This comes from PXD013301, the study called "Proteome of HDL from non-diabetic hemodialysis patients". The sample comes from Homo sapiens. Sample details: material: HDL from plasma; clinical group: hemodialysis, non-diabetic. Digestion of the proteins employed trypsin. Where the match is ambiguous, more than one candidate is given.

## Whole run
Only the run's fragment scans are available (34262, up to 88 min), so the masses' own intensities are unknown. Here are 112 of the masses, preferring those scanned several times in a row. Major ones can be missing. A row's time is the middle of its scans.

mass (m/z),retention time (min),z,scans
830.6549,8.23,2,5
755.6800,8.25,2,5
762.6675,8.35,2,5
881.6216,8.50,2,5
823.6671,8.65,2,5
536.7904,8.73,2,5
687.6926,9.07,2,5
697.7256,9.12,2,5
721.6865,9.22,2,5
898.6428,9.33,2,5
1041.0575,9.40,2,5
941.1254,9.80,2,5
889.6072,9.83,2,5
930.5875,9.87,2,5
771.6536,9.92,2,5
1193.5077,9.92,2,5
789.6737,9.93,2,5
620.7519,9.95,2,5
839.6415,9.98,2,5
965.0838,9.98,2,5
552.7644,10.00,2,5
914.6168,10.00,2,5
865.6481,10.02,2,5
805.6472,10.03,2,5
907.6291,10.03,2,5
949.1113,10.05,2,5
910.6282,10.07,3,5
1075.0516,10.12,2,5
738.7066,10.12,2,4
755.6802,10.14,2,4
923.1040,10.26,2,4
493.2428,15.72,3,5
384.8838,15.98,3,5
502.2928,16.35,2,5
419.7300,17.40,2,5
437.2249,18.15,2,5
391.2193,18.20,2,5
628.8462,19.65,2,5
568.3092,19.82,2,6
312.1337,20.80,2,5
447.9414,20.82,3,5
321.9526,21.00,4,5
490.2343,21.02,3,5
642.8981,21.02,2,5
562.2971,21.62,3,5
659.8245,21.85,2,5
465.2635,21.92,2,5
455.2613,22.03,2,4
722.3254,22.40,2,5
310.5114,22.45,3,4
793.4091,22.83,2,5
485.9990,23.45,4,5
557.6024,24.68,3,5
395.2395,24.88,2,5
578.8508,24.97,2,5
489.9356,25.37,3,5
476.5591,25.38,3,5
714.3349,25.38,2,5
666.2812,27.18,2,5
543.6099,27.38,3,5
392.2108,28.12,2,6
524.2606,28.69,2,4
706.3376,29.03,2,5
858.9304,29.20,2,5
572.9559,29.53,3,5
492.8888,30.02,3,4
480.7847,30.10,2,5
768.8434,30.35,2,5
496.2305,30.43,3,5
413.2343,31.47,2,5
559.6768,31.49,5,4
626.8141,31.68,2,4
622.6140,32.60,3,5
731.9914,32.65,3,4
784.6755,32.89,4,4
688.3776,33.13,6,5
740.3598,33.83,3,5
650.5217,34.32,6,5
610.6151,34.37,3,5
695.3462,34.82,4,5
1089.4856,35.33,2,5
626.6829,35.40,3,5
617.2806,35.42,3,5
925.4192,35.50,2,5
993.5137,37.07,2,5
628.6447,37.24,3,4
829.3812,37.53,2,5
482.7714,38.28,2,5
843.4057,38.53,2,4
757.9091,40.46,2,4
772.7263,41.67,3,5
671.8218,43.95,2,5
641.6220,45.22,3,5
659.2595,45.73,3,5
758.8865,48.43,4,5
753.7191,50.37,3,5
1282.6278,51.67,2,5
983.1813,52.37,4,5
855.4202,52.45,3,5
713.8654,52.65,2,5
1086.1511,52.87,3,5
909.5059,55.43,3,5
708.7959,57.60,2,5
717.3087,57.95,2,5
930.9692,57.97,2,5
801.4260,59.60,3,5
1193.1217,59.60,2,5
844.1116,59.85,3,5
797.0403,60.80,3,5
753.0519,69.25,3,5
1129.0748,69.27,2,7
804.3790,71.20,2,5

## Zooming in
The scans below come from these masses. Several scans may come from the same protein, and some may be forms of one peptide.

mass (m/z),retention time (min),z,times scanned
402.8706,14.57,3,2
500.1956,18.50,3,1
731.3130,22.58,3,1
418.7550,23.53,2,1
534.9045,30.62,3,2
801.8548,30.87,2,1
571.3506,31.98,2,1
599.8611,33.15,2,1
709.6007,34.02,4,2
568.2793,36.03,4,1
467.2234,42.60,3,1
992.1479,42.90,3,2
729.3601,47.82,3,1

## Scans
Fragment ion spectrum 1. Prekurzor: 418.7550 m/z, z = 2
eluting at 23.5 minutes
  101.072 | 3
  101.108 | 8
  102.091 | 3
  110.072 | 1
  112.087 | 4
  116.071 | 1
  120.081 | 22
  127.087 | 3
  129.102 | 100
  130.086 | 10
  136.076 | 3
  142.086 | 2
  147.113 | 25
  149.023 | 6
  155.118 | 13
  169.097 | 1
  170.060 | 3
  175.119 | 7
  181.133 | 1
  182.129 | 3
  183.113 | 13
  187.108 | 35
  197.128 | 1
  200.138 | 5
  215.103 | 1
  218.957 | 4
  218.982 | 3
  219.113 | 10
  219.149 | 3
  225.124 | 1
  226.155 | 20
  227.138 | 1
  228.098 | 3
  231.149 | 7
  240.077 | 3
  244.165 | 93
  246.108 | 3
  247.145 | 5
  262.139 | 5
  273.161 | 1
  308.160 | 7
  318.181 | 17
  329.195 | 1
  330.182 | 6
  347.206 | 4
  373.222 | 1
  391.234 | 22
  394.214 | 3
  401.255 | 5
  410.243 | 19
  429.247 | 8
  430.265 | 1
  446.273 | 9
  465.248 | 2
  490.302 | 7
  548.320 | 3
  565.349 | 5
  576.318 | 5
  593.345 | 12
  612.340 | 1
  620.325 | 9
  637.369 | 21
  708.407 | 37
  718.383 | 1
What each peak is: 147.113 y1 +K, 244.165 y2 +P, 391.234 y3 +F, 490.302 y4 +V, 637.369 y5 +F, 708.407 y6 +A, 200.138 b2 +KA, 347.206 b3 +F, 446.273 b4 +V, 593.345 b5 +F, 129.102 y1-H2O, 130.086 y1-NH3, 226.155 y2-H2O, 227.138 y2-NH3, 373.222 y3-H2O, 182.129 b2-H2O, 183.113 b2-NH3, 329.195 b3-H2O, 330.182 b3-NH3, 429.247 b4-NH3, 576.318 b5-NH3, 101.108 a1, 565.349 a5, 410.243 parent-NH3++, 219.113 internal AF, 219.149 internal FV-CO, 247.145 internal FV, 318.181 internal AFV, 394.214 internal FVF, 465.248 internal AFVF, 120.081 imm F
Likeliest peptide: KAFVFPK
How sure: 99%
From: C-reactive protein (CRP, P02741)

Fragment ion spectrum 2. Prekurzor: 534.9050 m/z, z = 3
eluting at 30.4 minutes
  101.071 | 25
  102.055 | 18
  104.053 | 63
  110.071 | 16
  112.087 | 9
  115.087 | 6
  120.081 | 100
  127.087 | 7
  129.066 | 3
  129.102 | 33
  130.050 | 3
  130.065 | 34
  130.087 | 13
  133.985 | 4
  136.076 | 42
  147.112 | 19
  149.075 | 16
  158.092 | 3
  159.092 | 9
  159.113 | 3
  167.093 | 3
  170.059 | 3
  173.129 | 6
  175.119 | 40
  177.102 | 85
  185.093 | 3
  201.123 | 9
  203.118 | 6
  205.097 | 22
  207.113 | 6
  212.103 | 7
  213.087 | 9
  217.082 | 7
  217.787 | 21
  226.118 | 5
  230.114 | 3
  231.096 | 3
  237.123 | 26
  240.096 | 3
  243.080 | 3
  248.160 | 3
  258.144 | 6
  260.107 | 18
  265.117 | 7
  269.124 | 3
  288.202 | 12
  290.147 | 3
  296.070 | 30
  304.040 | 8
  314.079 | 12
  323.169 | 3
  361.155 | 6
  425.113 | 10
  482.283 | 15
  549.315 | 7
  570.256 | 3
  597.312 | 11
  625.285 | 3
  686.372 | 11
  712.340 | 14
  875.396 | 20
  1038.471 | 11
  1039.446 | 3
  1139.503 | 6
What each peak is: 175.119 y1 +R, 288.202 y2 +L, 482.283 y3 +H[+57.0215], 597.312 y4 +D, 712.340 y5 +D, 875.396 y6 +Y, 1038.471 y7 +Y, 1139.503 y8 +T, 570.256 y8++, 205.097 b2 +GF, 158.092 y1-NH3, 625.285 y9-H2O++, 177.102 a2, 212.103 internal QT-H2O, 230.114 internal QT, 237.123 internal TY-CO, 260.107 internal MQ, 265.117 internal TY, 361.155 internal MQT, 101.071 imm Q, 104.053 imm M, 110.071 imm H, 112.087 imm R-NH3, 120.081 imm F, 136.076 imm Y
Likeliest peptide: GFMQTYYDDH[+57.0215]LR
How sure: 75%
From: Apolipoprotein C-IV (APOC4, P55056), if the peptide is right

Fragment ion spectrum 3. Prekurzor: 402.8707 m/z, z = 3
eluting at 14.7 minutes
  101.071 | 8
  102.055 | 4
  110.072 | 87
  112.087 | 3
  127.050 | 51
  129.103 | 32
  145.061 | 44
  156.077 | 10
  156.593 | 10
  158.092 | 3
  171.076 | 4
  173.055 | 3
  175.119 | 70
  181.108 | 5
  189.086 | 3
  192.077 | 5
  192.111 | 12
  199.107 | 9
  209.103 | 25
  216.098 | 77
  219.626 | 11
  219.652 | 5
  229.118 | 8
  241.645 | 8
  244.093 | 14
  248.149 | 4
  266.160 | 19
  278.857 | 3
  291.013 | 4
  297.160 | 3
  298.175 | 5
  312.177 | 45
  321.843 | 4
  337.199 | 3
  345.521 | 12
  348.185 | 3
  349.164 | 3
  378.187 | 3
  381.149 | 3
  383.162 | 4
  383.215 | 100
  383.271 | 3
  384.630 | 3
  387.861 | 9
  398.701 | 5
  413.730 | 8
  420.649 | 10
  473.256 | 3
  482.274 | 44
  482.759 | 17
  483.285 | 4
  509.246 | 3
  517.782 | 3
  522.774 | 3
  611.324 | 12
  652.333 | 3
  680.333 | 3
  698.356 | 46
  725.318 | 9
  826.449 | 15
What each peak is: 175.119 y1 +R, 312.177 y2 +H, 156.593 y2++, 383.215 y3 +A, 192.111 y3++, 241.645 y4++ +V, 611.324 y5 +E, 698.356 y6 +S, 826.449 y7 +K, 413.730 y7++, 321.843 y8+++ +H, 517.782 y9++ +A, 345.521 y9+++, 173.055 b1 +[+57.0215]-D, 244.093 b2 +A, 381.149 b3 +H, 509.246 b4 +K, 725.318 b6 +SE, 158.092 y1-NH3, 297.160 y5-H2O++, 473.256 y8-H2O++, 145.061 a1, 216.098 a2, 181.108 internal AH-CO, 209.103 internal AH, 229.118 internal EV, 266.160 internal HK, 337.199 internal AHK, 102.055 imm E, 110.072 imm H, 112.087 imm R-NH3
Likeliest peptide: [+57.0215]-DAHKSEVAHR
How sure: 65%
Not ruled out: D[+57.0215]AHKSEVAHR [20%]
The peaks do not settle the modification site.
From: Albumin (ALB, P02768)

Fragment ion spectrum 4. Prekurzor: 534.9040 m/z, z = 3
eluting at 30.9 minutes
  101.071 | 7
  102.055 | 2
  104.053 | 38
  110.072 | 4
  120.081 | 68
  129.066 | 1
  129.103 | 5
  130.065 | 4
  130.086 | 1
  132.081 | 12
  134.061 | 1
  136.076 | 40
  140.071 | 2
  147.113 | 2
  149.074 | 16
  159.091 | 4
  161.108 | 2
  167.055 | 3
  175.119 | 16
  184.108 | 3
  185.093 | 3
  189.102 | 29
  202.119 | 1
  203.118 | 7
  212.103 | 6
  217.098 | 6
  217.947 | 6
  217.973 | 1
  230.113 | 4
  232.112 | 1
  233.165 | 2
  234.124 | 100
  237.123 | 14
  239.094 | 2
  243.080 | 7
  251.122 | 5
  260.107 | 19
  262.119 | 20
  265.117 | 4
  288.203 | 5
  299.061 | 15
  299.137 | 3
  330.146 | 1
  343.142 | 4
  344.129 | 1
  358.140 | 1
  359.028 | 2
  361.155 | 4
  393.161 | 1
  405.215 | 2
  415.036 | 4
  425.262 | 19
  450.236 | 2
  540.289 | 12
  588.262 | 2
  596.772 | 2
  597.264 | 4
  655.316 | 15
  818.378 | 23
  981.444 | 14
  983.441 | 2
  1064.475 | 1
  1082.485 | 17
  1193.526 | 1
What each peak is: 175.119 y1 +R, 288.203 y2 +L, 425.262 y3 +H, 540.289 y4 +D, 655.316 y5 +D, 818.378 y6 +Y, 981.444 y7 +Y, 1082.485 y8 +T, 262.119 b2 +[+57.0215]-GF, 393.161 b3 +M, 1064.475 y8-H2O, 1193.526 y9-NH3, 596.772 y9-H2O++, 597.264 y9-NH3++, 234.124 a2, 202.119 internal QT-CO, 212.103 internal QT-H2O, 230.113 internal QT, 232.112 internal MQ-CO, 237.123 internal TY-CO, 260.107 internal MQ, 265.117 internal TY, 343.142 internal MQT-H2O, 361.155 internal MQT, 101.071 imm Q, 104.053 imm M, 110.072 imm H, 120.081 imm F, 136.076 imm Y
Likeliest peptide: [+57.0215]-GFMQTYYDDHLR
How sure: 70%
From: Apolipoprotein C-IV (APOC4, P55056), if the peptide is right

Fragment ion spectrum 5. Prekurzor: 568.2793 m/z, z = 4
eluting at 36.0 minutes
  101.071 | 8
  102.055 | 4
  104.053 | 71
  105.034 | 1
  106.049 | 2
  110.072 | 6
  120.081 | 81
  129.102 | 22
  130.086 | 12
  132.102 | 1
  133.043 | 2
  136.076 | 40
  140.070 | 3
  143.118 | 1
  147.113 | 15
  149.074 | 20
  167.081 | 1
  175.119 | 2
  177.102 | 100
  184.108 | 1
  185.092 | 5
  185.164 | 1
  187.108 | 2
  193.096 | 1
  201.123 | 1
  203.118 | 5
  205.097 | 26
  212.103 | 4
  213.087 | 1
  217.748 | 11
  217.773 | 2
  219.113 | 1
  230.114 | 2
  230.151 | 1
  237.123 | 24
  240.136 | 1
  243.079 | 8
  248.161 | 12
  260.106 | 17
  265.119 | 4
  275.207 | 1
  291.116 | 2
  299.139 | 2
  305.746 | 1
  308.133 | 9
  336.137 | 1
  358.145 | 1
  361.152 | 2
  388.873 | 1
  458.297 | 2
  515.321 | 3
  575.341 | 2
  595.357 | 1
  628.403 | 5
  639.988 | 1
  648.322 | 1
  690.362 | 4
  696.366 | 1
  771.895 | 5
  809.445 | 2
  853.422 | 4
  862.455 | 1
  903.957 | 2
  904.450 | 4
What each peak is: 147.113 y1 +K, 248.161 y2 +T, 458.297 y4 +PL, 515.321 y5 +G, 628.403 y6 +L, 575.341 y10++, 690.362 y12++ +DD, 771.895 y13++ +Y, 853.422 y14++ +Y, 903.957 y15++ +T, 205.097 b2 +GF, 336.137 b3 +M, 129.102 y1-H2O, 130.086 y1-NH3, 230.151 y2-H2O, 177.102 a2, 212.103 internal QT-H2O, 230.114 internal QT, 237.123 internal TY-CO, 260.106 internal MQ, 265.119 internal TY, 361.152 internal MQT, 101.071 imm Q, 104.053 imm M, 110.072 imm H, 120.081 imm F, 136.076 imm Y
Likeliest peptide: GFMQTYYDDHLRDLGPLTK
How sure: 99%
From: Apolipoprotein C-IV (APOC4, P55056)

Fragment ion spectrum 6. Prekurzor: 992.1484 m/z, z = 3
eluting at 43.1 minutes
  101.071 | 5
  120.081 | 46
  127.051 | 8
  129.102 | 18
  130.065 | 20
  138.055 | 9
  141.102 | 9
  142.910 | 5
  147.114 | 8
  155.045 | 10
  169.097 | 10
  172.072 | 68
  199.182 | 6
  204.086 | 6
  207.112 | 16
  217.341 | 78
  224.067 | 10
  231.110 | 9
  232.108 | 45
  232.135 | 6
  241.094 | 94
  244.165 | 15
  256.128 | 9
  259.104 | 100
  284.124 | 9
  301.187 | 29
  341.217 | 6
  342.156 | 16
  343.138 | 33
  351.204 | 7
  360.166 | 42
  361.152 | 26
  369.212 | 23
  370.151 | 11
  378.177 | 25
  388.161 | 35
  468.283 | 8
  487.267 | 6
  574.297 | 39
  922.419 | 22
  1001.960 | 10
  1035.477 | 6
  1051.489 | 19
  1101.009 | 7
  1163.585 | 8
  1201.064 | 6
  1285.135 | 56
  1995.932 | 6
What each peak is: 147.114 y1 +K, 244.165 y2 +P, 301.187 y3 +G, 487.267 y4 +W, 574.297 y5 +S, 1001.960 y18++, 1051.489 y19++ +V, 1285.135 y24++, 172.072 b2 +GN, 259.104 b3 +S, 1201.064 b23++, 129.102 y1-H2O, 922.419 y16-NH3++, 155.045 b2-NH3, 241.094 b3-H2O, 388.161 b4-H2O, 231.110 a3, 141.102 internal PA-CO, 169.097 internal PA, 256.128 internal PAS, 341.217 internal VVAA, 369.212 internal PASL, 468.283 internal PASLV, 101.071 imm Q, 120.081 imm F
Likeliest peptide: GNSFPASLVVAAEEGEREQNSLDSWGPK
How sure: 90%
From: Integrin alpha-IIb (ITGA2B, P08514)

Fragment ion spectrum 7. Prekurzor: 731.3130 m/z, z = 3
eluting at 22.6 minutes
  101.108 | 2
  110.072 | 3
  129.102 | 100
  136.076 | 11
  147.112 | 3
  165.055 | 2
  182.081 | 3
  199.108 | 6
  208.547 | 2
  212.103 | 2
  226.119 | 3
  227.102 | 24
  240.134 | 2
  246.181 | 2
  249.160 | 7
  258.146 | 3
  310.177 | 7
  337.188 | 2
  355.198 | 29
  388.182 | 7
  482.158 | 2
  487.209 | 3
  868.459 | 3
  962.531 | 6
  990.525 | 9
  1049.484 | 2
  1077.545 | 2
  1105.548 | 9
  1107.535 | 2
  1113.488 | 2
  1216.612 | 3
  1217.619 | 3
What each peak is: -
Likeliest peptide: unknown

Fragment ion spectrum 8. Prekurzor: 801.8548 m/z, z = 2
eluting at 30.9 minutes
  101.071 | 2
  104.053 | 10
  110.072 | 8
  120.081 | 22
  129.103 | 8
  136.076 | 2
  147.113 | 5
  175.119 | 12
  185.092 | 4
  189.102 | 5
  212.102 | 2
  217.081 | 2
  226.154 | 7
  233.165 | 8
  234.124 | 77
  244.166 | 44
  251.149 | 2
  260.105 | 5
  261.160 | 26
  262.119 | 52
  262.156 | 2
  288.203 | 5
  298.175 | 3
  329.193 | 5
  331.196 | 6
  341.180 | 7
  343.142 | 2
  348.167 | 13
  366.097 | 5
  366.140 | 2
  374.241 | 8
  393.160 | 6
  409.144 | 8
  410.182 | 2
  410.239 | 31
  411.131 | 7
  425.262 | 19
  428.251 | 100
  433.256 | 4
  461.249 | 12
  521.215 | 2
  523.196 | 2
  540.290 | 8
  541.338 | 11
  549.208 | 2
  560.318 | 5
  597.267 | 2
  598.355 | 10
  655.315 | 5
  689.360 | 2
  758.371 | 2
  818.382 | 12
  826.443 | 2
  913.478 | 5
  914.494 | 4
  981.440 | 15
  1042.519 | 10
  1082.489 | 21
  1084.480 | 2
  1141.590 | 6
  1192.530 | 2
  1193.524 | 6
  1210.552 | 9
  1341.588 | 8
What each peak is: 175.119 y1 +R, 288.203 y2 +L, 425.262 y3 +H, 540.290 y4 +D, 655.315 y5 +D, 818.382 y6 +Y, 981.440 y7 +Y, 1082.489 y8 +T, 1210.552 y9 +Q, 1341.588 y10 +M, 262.119 b2 +[+57.0215]-GF, 393.160 b3 +M, 521.215 b4 +Q, 1192.530 y9-H2O, 1193.524 y9-NH3, 597.267 y9-NH3++, 234.124 a2, 251.149 internal HL, 260.105 internal MQ, 101.071 imm Q, 104.053 imm M, 110.072 imm H, 120.081 imm F, 136.076 imm Y
Likeliest peptide: [+57.0215]-GFMQTYYDDHLR
How sure: 70%
From: Apolipoprotein C-IV (APOC4, P55056), if the peptide is right

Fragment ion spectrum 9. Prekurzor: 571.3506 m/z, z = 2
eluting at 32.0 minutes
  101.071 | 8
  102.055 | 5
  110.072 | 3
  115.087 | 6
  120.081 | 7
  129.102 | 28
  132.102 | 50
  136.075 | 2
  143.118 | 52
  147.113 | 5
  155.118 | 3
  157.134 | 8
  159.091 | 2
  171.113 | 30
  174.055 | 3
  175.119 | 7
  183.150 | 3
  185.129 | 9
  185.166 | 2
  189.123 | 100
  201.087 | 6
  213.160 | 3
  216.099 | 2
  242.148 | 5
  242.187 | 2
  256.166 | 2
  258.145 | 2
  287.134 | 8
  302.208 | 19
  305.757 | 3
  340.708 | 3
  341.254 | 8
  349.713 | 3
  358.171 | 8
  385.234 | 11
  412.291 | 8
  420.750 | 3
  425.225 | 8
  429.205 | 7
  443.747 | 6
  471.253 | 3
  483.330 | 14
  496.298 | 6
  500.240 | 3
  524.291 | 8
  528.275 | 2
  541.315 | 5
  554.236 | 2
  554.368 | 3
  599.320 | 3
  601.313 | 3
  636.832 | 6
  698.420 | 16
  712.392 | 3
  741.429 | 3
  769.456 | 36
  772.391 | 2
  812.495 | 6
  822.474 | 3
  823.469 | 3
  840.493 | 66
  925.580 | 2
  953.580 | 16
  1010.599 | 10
What each peak is: 132.102 y1 +L, 189.123 y2 +G, 302.208 y3 +L, 242.187 b2 +KL, 341.254 b3 +V, 412.291 b4 +A, 483.330 b5 +A, 698.420 b7 +SQ, 349.713 b7++, 769.456 b8 +A, 385.234 b8++, 840.493 b9 +A, 420.750 b9++, 953.580 b10 +L, 1010.599 b11 +G, 171.113 y2-H2O, 712.392 y8-H2O, 340.708 b7-H2O++, 823.469 b9-NH3, 812.495 a9, 925.580 a10, 157.134 internal AL-CO, 185.129 internal AL, 185.166 internal LV-CO, 213.160 internal LV, 216.099 internal SQ, 242.148 internal VAA, 256.166 internal AAL, 287.134 internal ASQ, 358.171 internal AASQ, 101.071 imm Q
Likeliest peptide: KLVAASQAALGL
How sure: 99%
From: Albumin (ALB, P02768)

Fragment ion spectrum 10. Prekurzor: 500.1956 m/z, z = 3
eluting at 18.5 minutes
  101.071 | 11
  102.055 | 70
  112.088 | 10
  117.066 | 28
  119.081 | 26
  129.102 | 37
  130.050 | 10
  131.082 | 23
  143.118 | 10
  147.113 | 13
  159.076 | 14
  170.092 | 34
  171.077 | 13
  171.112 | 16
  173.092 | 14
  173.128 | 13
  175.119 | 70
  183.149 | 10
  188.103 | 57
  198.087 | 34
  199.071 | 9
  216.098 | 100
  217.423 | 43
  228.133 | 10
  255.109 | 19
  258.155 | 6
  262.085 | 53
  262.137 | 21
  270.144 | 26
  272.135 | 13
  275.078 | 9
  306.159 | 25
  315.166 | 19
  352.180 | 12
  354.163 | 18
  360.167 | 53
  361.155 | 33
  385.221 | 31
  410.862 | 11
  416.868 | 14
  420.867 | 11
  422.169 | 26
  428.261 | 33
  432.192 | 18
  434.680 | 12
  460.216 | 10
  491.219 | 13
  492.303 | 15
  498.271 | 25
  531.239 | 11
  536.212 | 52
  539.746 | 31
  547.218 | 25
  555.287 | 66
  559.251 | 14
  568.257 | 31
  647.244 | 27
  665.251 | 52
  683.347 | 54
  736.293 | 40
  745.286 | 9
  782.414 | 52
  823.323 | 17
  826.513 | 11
What each peak is: 147.113 y1 +K, 262.137 y2 +D, 422.169 y3 +C[+57.0215], 536.212 y4 +N, 665.251 y5 +E, 736.293 y6 +A, 823.323 y7 +S, 262.085 b2 +TC[+57.0215], 361.155 b3 +V, 432.192 b4 +A, 547.218 b5 +D, 129.102 y1-H2O, 647.244 y5-H2O, 745.286 b7-H2O, 102.055 imm E
Likeliest peptide: TC[+57.0215]VADESAENC[+57.0215]DK
How sure: 99%
From: Albumin (ALB, P02768)

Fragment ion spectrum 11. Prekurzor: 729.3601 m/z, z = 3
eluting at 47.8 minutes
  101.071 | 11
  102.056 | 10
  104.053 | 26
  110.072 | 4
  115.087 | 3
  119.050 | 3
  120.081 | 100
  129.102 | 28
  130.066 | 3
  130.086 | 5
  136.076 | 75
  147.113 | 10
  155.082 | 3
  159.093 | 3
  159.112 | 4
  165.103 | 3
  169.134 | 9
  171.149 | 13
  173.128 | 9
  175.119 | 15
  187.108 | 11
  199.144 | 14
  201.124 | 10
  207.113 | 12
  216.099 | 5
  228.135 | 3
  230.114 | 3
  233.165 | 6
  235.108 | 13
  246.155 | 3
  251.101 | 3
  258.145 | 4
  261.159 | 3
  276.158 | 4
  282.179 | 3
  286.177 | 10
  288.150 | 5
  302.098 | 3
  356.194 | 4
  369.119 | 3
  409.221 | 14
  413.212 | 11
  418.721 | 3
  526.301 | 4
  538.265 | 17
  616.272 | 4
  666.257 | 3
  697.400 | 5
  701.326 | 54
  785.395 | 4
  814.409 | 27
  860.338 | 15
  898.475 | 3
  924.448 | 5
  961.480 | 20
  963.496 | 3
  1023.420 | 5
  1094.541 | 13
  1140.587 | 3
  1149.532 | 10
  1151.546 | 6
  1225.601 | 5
What each peak is: 175.119 y1 +R, 246.155 y2 +A, 409.221 y3 +Y, 538.265 y4 +E, 701.326 y5 +Y, 814.409 y6 +L, 961.480 y7 +F, 1149.532 y9 +GM, 235.108 b2 +YA, 924.448 b8, 1094.541 b10 +LG, 1225.601 b11 +M, 207.113 a2, 233.165 internal FL-CO, 261.159 internal FL, 102.056 imm E, 104.053 imm M, 120.081 imm F, 136.076 imm Y
Likeliest peptide: YAEAKDVFLGMFLYEYAR
How sure: 99%
From: Albumin (ALB, P02768)

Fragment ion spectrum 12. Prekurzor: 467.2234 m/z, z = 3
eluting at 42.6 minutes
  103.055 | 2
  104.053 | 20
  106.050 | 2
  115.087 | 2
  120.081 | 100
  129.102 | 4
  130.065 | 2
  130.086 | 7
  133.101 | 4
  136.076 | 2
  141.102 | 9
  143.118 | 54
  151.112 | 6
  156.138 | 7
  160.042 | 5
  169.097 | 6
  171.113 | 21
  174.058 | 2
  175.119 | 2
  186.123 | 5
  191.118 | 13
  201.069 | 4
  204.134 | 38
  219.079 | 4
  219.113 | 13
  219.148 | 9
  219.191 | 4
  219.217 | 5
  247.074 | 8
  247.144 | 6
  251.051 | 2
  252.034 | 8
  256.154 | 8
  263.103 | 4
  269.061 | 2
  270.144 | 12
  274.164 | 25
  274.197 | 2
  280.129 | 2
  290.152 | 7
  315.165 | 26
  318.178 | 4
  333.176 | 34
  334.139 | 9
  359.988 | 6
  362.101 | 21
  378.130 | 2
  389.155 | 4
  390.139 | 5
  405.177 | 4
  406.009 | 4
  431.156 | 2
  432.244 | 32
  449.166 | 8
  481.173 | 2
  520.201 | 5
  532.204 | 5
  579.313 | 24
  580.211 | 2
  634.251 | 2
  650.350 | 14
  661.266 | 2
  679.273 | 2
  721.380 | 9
What each peak is: 333.176 y2 +E[+57.0215]K, 432.244 y3 +V, 579.313 y4 +F, 650.350 y5 +A, 721.380 y6 +A, 171.113 b2 +AV, 532.204 b5 +MDD, 679.273 b6 +F, 129.102 y1-H2O, 130.086 y1-NH3, 315.165 y2-H2O, 661.266 b6-H2O, 143.118 a2, 191.118 internal FA-CO, 219.079 internal MD-CO, 219.113 internal FA, 219.148 internal FV-CO, 247.074 internal MD, 247.144 internal FV, 263.103 internal DF, 318.178 internal AFV, 334.139 internal DFA, 362.101 internal MDD, 378.130 internal DDF, 405.177 internal DFAA, 449.166 internal DDFA, 104.053 imm M, 120.081 imm F
Likeliest peptide: AVMDDFAAFVE[+57.0215]K
How sure: 50%
Not ruled out: AVMDDFAAFVEK[+57.0215] [25%]
The peaks do not settle the modification site.
From: Albumin (ALB, P02768), if the peptide is right

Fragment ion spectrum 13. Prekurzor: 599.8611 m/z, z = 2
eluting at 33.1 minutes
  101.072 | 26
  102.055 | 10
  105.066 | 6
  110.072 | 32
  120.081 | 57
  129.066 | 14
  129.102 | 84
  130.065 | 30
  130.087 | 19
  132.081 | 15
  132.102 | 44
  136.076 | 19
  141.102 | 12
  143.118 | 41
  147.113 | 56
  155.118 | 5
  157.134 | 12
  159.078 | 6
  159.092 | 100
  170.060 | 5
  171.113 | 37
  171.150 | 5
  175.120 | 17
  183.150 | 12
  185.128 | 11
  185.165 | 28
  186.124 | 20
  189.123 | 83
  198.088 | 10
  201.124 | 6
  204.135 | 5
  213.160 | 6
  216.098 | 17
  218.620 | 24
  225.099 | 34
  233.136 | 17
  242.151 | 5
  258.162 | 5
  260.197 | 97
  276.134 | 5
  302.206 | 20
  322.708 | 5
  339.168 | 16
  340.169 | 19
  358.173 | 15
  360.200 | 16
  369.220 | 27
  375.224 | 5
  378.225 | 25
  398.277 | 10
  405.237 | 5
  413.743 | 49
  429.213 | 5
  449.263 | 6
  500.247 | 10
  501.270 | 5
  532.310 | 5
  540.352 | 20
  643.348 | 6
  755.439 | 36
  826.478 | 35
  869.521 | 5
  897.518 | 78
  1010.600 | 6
What each peak is: 132.102 y1 +L, 189.123 y2 +G, 302.206 y3 +L, 398.277 b3 +K[+57.0215]LV, 540.352 b5 +AA, 755.439 b7 +SQ, 378.225 b7++, 826.478 b8 +A, 413.743 b8++, 897.518 b9 +A, 449.263 b9++, 1010.600 b10 +L, 171.113 y2-H2O, 369.220 b7-H2O++, 869.521 a9, 242.151 internal VAA, 358.173 internal AASQ, 101.072 imm Q
Likeliest peptide: K[+57.0215]LVAASQAALGL
How sure: 40%
Not ruled out: [+57.0215]-KLVAASQAALGL [35%]
The peaks do not settle the modification site.
From: Albumin (ALB, P02768), if the peptide is right

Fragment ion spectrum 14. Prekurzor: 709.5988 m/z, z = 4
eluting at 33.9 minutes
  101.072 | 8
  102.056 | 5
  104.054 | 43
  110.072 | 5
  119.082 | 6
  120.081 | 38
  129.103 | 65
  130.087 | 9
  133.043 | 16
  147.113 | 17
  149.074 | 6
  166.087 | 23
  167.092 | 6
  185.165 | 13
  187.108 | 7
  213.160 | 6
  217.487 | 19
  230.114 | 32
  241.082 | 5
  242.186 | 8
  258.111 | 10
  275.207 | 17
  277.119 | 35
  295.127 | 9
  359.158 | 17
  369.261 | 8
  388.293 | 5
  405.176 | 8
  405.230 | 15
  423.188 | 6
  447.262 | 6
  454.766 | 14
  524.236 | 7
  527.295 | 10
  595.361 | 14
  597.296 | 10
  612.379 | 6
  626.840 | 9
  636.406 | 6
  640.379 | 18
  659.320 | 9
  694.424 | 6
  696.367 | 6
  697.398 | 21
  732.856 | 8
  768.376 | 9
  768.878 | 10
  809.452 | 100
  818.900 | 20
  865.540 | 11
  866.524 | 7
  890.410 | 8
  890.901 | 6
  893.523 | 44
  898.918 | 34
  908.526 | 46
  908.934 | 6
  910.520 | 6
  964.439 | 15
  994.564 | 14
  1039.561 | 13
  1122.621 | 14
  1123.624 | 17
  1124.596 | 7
What each peak is: 147.113 y1 +K, 275.207 y2 +K, 388.293 y3 +L, 636.406 y5 +TF, 659.320 y10++, 732.856 y11++ +F, 768.376 y12++ +A, 818.900 y13++ +T, 898.918 y14++ +C[+57.0215], 964.439 y15++ +M, 213.160 b2 +LV, 369.261 b3 +R, 595.361 b5 +PE, 694.424 b6 +V, 809.452 b7 +D, 405.230 b7++, 908.526 b8 +V, 454.766 b8++, 1039.561 b9 +M, 129.103 y1-H2O, 130.087 y1-NH3, 890.410 y14-NH3++, 185.165 a2, 242.186 internal LK, 102.056 imm E, 104.054 imm M, 110.072 imm H, 120.081 imm F, 133.043 imm C(cam), 768.878 y12++ 13C
Likeliest peptide: LVRPEVDVMC[+57.0215]TAFH[+57.0215]DNEETFLKK
How sure: 35%
Not ruled out: LVRPEVDVMC[+57.0215]TAFHDNEE[+57.0215]TFLKK [15%]; LVRPEVDVMC[+57.0215]TAFHDNE[+57.0215]ETFLKK [15%]; LVRPEVDVMC[+57.0215]TAFHD[+57.0215]NEETFLKK [10%]
The peaks do not settle the modification site.
From: Albumin (ALB, P02768), if the peptide is right

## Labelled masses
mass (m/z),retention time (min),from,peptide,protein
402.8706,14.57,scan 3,[+57.0215]-DAHKSEVAHR (site uncertain),ALB
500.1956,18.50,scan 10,TC[+57.0215]VADESAENC[+57.0215]DK,ALB
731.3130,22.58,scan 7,unknown,-
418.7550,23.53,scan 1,KAFVFPK,CRP
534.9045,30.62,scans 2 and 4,GFMQTYYDDH[+57.0215]LR (uncertain),"APOC4, if the peptide is right"
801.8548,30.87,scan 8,[+57.0215]-GFMQTYYDDHLR (uncertain),"APOC4, if the peptide is right"
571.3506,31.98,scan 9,KLVAASQAALGL,ALB
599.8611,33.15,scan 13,K[+57.0215]LVAASQAALGL (only a guess),"ALB, if the peptide is right"
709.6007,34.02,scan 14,LVRPEVDVMC[+57.0215]TAFH[+57.0215]DNEETFLKK (only a guess),"ALB, if the peptide is right"
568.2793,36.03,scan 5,GFMQTYYDDHLRDLGPLTK,APOC4
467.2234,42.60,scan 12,AVMDDFAAFVE[+57.0215]K (uncertain),"ALB, if the peptide is right"
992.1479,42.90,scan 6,GNSFPASLVVAAEEGEREQNSLDSWGPK,ITGA2B
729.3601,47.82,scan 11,YAEAKDVFLGMFLYEYAR,ALB

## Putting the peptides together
- Scans 3, 9, 10 and 11: 4 peptides of Albumin (ALB, P02768). These scans cover residues 25-34, 76-88, 343-360 and 598-609 of its 609 residues. Scans 12, 13 and 14 may belong here too.